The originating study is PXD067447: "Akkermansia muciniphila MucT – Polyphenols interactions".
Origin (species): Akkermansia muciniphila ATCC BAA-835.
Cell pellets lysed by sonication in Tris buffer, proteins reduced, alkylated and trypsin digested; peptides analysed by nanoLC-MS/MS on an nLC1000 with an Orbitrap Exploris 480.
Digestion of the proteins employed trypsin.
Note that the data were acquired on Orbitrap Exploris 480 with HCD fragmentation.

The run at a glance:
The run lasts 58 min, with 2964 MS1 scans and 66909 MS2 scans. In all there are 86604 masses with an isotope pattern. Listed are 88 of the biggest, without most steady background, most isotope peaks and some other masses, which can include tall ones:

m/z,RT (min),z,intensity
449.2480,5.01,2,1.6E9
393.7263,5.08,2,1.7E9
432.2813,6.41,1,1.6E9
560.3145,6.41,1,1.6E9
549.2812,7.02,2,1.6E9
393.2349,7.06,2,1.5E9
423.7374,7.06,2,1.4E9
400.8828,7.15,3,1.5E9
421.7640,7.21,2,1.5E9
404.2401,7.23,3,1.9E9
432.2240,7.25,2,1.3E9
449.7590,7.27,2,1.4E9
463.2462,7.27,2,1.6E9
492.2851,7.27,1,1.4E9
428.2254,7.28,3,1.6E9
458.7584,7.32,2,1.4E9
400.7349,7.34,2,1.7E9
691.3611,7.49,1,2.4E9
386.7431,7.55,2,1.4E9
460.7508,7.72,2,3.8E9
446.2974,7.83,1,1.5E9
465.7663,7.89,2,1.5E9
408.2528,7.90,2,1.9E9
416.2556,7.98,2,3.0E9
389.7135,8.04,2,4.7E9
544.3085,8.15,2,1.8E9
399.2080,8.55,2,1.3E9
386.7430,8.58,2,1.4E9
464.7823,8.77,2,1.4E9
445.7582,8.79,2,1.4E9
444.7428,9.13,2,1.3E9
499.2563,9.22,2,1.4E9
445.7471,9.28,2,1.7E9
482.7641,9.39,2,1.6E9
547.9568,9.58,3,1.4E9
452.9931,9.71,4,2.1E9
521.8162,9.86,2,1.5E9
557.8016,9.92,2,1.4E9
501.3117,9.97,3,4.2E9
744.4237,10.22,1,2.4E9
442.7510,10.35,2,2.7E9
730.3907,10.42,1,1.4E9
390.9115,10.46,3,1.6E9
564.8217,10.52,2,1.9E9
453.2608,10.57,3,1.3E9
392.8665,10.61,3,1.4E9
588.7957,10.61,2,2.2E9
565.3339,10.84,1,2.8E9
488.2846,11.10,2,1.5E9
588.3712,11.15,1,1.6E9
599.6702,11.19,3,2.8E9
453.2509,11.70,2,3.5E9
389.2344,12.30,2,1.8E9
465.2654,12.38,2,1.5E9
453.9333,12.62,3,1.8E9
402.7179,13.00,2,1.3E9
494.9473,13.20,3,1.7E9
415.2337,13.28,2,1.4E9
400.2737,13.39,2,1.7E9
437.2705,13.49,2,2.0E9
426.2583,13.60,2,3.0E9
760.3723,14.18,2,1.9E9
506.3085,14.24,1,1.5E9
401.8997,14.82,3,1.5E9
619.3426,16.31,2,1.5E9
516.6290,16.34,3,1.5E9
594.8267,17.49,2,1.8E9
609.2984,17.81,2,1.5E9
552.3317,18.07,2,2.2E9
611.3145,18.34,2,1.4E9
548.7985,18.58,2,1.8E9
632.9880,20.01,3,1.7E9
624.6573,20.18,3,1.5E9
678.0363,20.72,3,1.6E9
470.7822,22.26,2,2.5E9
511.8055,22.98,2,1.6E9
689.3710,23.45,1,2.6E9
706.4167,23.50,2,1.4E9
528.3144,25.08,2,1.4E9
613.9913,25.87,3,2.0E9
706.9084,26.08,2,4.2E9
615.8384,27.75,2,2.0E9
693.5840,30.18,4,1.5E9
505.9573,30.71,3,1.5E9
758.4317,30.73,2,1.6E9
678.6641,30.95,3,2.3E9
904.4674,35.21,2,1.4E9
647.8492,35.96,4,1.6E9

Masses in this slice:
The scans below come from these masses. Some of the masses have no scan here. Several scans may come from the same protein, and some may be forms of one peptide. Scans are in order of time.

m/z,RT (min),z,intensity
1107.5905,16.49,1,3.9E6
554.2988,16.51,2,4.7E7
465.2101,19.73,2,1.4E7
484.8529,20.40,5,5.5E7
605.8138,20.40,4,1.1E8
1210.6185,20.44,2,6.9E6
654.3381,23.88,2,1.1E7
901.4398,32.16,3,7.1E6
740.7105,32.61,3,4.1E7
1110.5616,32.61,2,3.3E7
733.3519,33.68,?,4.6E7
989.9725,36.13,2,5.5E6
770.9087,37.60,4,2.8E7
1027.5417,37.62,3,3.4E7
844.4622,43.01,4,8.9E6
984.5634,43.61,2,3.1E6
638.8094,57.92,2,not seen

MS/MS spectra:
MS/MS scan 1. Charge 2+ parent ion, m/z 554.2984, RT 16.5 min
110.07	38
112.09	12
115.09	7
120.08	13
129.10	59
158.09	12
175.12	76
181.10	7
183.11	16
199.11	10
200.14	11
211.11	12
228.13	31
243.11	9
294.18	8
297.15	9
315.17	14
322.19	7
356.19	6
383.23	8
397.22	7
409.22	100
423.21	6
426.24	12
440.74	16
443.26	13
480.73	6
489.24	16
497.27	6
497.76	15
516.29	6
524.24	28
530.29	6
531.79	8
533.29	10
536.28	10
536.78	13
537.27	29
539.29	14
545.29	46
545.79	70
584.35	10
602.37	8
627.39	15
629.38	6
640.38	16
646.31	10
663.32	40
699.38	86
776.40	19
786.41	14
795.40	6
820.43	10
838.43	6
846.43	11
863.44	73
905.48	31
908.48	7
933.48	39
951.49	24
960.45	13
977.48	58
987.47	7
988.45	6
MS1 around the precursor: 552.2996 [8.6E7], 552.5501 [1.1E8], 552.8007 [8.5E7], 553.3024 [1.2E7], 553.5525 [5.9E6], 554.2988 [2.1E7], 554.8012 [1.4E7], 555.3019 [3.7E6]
Assignments:
175.12: y1
322.19: y2
409.22: y3
524.24: y4
397.22: y6^2
440.74: y7^2
497.76: y8^2
228.13: b2
315.17: b3
584.35: b5
699.38: b6
786.41: b7
933.48: b8
158.09: y1-NH3
663.32: y5-NH3
776.40: y6-NH3
863.44: y7-NH3
977.48: y8-NH3
489.24: y8-NH3^2
211.11: b2-NH3
297.15: b3-H2O
200.14: a2
905.48: a8
545.29: precursor-H2O^2
545.79: precursor-NH3^2
112.09: immonium R-NH3
120.08: immonium F
Proposed peptides:
1) LNSIRDSFR (prob. 0.99)
Source protein: Aconitate hydratase (Amuc_0904, B2UQK1)

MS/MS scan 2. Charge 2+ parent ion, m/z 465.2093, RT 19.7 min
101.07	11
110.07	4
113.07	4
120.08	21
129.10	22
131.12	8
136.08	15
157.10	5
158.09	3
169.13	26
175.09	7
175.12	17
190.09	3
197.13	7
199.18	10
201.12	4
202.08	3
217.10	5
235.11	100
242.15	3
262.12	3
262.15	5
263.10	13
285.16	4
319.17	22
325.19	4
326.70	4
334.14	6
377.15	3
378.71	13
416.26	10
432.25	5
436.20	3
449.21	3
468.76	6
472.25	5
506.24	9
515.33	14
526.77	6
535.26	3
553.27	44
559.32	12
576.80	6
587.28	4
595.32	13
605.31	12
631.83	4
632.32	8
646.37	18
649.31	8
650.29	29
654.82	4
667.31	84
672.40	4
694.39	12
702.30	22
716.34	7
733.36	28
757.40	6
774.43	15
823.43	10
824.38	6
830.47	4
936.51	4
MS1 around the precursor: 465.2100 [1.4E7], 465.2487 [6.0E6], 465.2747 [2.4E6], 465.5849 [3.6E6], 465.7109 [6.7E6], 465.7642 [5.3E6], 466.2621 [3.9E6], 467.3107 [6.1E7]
Assignments:
175.12: y1
262.15: y2
319.17: y3
553.27: y5
667.31: y6
263.10: b2
377.15: b3
158.09: y1-NH3
449.21: y4-NH3
535.26: y5-H2O
649.31: y6-H2O
650.29: y6-NH3
235.11: a2
202.08: NS internal
262.12: FN internal
120.08: immonium F
Proposed peptides:
1) DFNSFGSR (prob. 0.99)
Source protein: Aconitate hydratase (Amuc_0904, B2UQK1)
Likely interfering peptide: LQTDLEVYKER [z=3] - b2 242.15, y3 432.25, y4 595.32, y5 694.39, y6 823.43, y7 936.51

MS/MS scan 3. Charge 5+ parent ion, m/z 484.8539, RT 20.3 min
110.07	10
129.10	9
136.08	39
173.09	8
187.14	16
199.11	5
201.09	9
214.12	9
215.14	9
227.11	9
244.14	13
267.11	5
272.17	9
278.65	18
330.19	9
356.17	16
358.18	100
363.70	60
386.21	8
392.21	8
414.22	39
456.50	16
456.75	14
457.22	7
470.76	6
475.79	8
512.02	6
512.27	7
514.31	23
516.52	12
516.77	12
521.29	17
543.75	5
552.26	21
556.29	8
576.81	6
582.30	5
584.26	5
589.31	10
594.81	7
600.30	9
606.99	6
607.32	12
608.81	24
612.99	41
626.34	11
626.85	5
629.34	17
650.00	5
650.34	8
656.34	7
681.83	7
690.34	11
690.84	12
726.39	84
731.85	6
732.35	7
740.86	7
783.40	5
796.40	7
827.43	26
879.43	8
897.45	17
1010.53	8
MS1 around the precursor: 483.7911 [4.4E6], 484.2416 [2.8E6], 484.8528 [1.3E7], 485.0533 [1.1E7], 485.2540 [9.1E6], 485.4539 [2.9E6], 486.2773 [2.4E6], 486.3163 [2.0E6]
Assignments:
272.17: y2
386.21: y3
514.31: y4
629.34: y5
726.39: y6
363.70: y6^2
827.43: y7
414.22: y7^2
470.76: y8^2
521.29: y9^2
589.31: y14^3
612.99: y15^3
244.14: b2
358.18: b3
552.26: b9^2
608.81: b10^2
690.34: b11^2
740.86: b12^2
227.11: b2-NH3
543.75: b9-NH3^2
600.30: b10-NH3^2
681.83: b11-NH3^2
731.85: b12-H2O^2
732.35: b12-NH3^2
330.19: a3
173.09: EA-CO internal
187.14: TI-CO internal
199.11: TP internal
201.09: EA internal
215.14: TI internal
136.08: immonium Y
690.84: b11^2 13C
Proposed peptides:
1) SRNPEAYRELYTITPDKNPR (prob. 0.99)
Source protein: Aconitate hydratase (Amuc_0904, B2UQK1)

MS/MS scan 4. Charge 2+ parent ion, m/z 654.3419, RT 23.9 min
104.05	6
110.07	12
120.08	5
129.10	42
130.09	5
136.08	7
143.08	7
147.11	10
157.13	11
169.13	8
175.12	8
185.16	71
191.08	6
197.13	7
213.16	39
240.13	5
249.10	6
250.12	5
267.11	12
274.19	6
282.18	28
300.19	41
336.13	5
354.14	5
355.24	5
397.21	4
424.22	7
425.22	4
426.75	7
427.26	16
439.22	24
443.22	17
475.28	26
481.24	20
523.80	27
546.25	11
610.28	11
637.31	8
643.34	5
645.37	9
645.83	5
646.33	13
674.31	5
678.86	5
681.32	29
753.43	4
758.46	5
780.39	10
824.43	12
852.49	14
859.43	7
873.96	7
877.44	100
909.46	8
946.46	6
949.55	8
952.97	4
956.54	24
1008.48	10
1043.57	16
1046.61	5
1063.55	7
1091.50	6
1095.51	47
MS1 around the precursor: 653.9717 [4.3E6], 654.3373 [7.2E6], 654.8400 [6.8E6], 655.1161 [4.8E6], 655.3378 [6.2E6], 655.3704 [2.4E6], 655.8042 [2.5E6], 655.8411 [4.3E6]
Assignments:
147.11: y1
424.22: y4
481.24: y5
610.28: y6
681.32: y7
780.39: y8
877.44: y9
439.22: y9^2
1008.48: y10
1095.51: y11
213.16: b2
300.19: b3
129.10: y1-H2O
130.09: y1-NH3
859.43: y9-H2O
282.18: b3-H2O
185.16: a2
645.83: precursor-NH3^2
169.13: PV-CO internal
197.13: PV internal
397.21: PVAE internal
104.05: immonium M
136.08: immonium Y
Proposed peptides:
1) LVSMPVAEGGYGK (prob. 0.90)
Source protein: Aconitate hydratase (Amuc_0904, B2UQK1)

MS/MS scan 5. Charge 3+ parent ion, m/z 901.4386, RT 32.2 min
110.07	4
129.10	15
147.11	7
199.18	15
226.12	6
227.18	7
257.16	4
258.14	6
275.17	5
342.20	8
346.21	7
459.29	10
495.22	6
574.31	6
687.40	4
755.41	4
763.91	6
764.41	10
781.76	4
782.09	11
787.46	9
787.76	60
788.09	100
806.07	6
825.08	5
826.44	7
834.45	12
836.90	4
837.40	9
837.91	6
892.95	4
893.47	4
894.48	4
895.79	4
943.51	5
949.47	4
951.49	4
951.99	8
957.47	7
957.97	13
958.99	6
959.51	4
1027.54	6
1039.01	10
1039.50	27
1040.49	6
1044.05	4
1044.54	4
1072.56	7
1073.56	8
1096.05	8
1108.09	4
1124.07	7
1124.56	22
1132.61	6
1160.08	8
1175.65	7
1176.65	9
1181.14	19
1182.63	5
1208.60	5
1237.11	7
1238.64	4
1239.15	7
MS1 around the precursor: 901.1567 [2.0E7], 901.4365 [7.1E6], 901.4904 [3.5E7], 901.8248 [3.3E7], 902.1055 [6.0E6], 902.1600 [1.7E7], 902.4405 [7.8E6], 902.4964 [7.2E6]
Assignments:
836.90: y15^2
957.47: y17^2
1039.01: y18^2
1124.07: y20^2
1039.50: y9-H2O
1040.49: y9-NH3
495.22: b6-H2O
957.97: y17^2 13C
Proposed peptides:
1) ETGPAGLYLQGMGVDRKDFNSFGSR (prob. 0.60)
Source protein: Aconitate hydratase (Amuc_0904, B2UQK1), if the peptide is right
Likely interfering peptide: LLDPPLHEFLPQTKEQQLDLAQK [z=3] - y1 147.11, b2 227.18, y2 275.17, b3 342.20, y3 346.21, y4 459.29, y6 687.40, y8 943.51, y9 1072.56, b10 1175.65

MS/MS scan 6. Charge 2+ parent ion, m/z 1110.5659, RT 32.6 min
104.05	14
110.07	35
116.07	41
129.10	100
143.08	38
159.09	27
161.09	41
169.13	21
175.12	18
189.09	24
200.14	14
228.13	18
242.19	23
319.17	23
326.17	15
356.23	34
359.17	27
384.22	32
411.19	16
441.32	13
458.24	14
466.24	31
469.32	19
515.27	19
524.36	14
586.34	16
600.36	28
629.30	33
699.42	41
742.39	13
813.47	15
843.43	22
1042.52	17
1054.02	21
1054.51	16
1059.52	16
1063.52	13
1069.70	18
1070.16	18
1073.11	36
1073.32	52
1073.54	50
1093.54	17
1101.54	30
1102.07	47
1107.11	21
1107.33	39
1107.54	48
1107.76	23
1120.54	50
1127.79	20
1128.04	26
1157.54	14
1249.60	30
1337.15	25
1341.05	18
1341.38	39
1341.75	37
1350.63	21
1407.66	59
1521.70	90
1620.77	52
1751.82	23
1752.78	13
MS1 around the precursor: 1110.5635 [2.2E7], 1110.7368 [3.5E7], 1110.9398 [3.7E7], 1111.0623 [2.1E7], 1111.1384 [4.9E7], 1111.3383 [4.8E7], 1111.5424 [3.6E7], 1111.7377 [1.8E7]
Assignments:
175.12: y1
319.17: y3
466.24: y4
629.30: y5
742.39: y6
843.43: y7
1063.52: y9
1120.54: y10
1350.63: y12
1407.66: y13
1521.70: y14
1620.77: y15
1751.82: y16
1054.02: y19^2
242.19: b2
356.23: b3
469.32: b4
600.36: b5
699.42: b6
813.47: b7
441.32: a4
359.17: NLM internal
458.24: NLMV internal
104.05: immonium M
Proposed peptides:
1) IKNLMVNGTEGGYTLYFGSR (prob. 0.99)
Source protein: Aconitate hydratase (Amuc_0904, B2UQK1)

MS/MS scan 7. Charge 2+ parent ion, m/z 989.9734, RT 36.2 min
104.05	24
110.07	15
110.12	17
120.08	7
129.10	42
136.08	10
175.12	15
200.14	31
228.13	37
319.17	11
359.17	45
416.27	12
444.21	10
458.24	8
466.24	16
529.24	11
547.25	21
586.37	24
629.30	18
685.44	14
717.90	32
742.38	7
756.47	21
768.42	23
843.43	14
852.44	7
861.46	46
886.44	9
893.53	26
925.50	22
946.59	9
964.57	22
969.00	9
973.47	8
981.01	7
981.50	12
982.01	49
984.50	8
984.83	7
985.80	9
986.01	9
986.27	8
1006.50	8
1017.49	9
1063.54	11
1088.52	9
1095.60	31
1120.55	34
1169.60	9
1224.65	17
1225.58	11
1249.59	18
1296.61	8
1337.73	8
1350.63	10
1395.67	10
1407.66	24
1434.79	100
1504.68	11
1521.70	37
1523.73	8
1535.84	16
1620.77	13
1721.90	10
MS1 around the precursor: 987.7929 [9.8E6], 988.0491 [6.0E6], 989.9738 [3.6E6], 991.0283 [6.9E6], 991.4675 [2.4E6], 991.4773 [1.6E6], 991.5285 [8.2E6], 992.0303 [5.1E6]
Against scan 6, this peptide measures about 241.18 Da lighter. Recurring here: scan 6's y4, y6, y7, y9, y10, y13, y14 and y15. Shifted by that mass: scan 6's b4 to 228.13 (b2 here), b5 to 359.17 (b3 here), b6 to 458.24 (b4 here).
Assignments:
175.12: y1
319.17: y3
466.24: y4
742.38: y6
843.43: y7
1006.50: y8
1063.54: y9
1120.55: y10
1249.59: y11
1407.66: y13
1521.70: y14
1620.77: y15
228.13: b2
359.17: b3
458.24: b4
629.30: b6
1350.63: b13
1504.68: y14-NH3
200.14: a2
104.05: immonium M
120.08: immonium F
136.08: immonium Y
Proposed peptides:
1) NLMVNGTEGGYTLYFGSR (prob. 0.99)
Source protein: Aconitate hydratase (Amuc_0904, B2UQK1)

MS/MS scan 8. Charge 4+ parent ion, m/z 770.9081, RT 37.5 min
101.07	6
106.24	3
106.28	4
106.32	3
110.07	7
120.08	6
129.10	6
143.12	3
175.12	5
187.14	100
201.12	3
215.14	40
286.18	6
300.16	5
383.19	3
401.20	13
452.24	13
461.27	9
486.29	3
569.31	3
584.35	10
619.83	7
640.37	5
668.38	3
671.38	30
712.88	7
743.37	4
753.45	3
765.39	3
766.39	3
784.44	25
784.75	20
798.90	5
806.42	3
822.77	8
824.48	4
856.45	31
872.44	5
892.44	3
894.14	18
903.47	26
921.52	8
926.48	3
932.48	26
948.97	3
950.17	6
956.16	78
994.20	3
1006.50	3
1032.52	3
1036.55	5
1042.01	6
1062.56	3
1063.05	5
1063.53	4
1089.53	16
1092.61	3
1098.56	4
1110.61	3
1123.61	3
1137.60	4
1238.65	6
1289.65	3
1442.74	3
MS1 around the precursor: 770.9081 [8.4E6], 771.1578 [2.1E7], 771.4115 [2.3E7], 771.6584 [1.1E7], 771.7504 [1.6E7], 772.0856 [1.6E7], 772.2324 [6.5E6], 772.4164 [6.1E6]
Assignments:
175.12: y1
584.35: y6
671.38: y7
921.52: y9
461.27: y9^2
1036.55: y10
1137.60: y11
569.31: y11^2
1238.65: y12
619.83: y12^2
712.88: y14^2
798.90: y16^2
1062.56: y21^2
822.77: y24^3
856.45: y25^3
894.14: y26^3
932.48: y27^3
956.16: y28^3
215.14: b2
286.18: b3
401.20: b4
766.39: b22^3
948.97: y19-NH3^2
383.19: b4-H2O
187.14: a2
201.12: VT internal
110.07: immonium H
120.08: immonium F
Proposed peptides:
1) TLADITDARPLGIFGDSVTTDHISPAGAIR (prob. 0.99)
Source protein: Aconitate hydratase (Amuc_0904, B2UQK1)
Likely interfering peptide: IGEAVGIIAAQSIGEPGTQLTMR [z=3] - b3 300.16, b7 640.37, b8 753.45, y7 806.42, y8 903.47, y9 1032.52, y10 1089.53, b12 1110.61, y12 1289.65

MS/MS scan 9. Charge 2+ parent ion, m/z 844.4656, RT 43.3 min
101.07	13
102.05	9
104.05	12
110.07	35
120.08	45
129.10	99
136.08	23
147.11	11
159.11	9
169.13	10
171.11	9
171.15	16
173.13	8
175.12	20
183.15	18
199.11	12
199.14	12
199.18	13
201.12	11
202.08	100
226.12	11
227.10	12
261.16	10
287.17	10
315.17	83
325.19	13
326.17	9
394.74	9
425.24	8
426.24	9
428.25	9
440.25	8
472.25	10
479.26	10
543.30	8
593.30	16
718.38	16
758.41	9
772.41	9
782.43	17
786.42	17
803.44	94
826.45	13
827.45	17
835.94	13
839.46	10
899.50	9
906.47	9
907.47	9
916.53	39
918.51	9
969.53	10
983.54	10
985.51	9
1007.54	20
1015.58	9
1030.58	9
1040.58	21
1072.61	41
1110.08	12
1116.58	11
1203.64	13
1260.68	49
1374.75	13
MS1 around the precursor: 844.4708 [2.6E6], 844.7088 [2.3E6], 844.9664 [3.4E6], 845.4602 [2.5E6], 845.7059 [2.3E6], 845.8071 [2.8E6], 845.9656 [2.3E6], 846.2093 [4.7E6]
Assignments:
147.11: y1
261.16: y2
479.26: y4
593.30: y5
803.44: y7
916.53: y8
1072.61: y10
1260.68: y12
202.08: b2
315.17: b3
428.25: b4
772.41: b8
129.10: y1-H2O
786.42: y7-NH3
899.50: y8-NH3
287.17: a3
835.94: precursor-NH3^2
171.11: IG internal
325.19: PLN internal
472.25: PLNF internal
543.30: PLNFA internal
104.05: immonium M
120.08: immonium F
Proposed peptides:
1) SNLIGMGVLPLNFANK (prob. 0.99)
Source protein: Aconitate hydratase (Amuc_0904, B2UQK1)

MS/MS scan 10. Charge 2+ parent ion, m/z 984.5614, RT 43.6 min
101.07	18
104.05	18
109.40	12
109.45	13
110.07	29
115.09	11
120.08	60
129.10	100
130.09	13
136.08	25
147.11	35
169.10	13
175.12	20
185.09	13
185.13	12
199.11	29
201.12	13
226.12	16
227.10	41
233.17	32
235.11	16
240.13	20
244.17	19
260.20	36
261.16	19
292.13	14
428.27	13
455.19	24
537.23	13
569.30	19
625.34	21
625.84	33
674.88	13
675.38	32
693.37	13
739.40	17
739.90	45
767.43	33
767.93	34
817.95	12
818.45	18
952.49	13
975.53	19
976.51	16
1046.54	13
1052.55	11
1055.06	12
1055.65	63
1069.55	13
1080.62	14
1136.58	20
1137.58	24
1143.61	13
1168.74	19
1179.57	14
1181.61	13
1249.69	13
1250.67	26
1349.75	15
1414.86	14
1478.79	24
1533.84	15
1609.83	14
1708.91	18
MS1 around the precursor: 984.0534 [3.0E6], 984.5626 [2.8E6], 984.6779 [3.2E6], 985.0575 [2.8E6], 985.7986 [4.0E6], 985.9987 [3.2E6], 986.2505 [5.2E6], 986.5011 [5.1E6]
Assignments:
147.11: y1
1055.65: y10
1168.74: y11
1414.86: y13
292.13: b2
455.19: b3
129.10: y1-H2O
130.09: y1-NH3
537.23: b4-NH3
101.07: a1
120.08: immonium F
136.08: immonium Y
Proposed peptides:
1) QYYVFVIPIGAELSLKK (prob. 0.80)
Source protein: Cys-tRNA(Pro)/Cys-tRNA(Cys) deacylase (Amuc_1956, B2UNQ3), if the peptide is right

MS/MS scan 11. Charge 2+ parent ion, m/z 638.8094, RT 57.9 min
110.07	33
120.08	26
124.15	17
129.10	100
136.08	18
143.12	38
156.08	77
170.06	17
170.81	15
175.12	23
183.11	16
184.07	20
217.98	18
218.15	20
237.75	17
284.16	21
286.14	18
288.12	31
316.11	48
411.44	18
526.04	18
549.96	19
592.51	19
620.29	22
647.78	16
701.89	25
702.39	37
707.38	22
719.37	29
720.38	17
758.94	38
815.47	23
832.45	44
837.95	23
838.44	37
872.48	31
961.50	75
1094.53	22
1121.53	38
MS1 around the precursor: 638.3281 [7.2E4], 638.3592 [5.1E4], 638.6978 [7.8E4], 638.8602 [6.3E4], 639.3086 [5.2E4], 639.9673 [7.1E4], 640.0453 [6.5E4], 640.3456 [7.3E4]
Assignments: nothing assigned
Proposed peptides: no peptide assigned

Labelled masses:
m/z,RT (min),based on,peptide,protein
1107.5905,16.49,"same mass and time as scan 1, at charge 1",LNSIRDSFR,Aconitate hydratase (B2UQK1)
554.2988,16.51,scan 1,LNSIRDSFR,Aconitate hydratase (B2UQK1)
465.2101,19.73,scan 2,DFNSFGSR,Aconitate hydratase (B2UQK1)
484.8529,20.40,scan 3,SRNPEAYRELYTITPDKNPR,Aconitate hydratase (B2UQK1)
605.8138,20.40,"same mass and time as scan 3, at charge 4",SRNPEAYRELYTITPDKNPR,Aconitate hydratase (B2UQK1)
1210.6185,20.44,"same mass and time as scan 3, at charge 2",SRNPEAYRELYTITPDKNPR,Aconitate hydratase (B2UQK1)
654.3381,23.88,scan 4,LVSMPVAEGGYGK,Aconitate hydratase (B2UQK1)
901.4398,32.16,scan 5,ETGPAGLYLQGMGVDRKDFNSFGSR (uncertain),"Aconitate hydratase (B2UQK1), if the peptide is right"
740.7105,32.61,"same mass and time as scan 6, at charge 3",IKNLMVNGTEGGYTLYFGSR,Aconitate hydratase (B2UQK1)
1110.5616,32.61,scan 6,IKNLMVNGTEGGYTLYFGSR,Aconitate hydratase (B2UQK1)
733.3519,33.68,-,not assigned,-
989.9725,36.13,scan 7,NLMVNGTEGGYTLYFGSR,Aconitate hydratase (B2UQK1)
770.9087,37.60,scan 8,TLADITDARPLGIFGDSVTTDHISPAGAIR,Aconitate hydratase (B2UQK1)
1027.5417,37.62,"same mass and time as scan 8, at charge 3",TLADITDARPLGIFGDSVTTDHISPAGAIR,Aconitate hydratase (B2UQK1)
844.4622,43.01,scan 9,SNLIGMGVLPLNFANK,Aconitate hydratase (B2UQK1)
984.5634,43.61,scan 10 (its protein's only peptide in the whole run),QYYVFVIPIGAELSLKK (uncertain),"Cys-tRNA(Pro)/Cys-tRNA(Cys) deacylase (B2UNQ3), if the peptide is right (rests on one peptide)"
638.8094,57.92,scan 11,not assigned,-

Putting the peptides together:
- Scans 1, 2, 3, 4, 6, 7, 8 and 9: 8 peptides of Aconitate hydratase (Amuc_0904, B2UQK1). These scans cover residues 381-389, 391-403, 611-630, 666-695, 713-720, 737-756 and 829-844 of its 917 residues. Scan 5 may belong here too.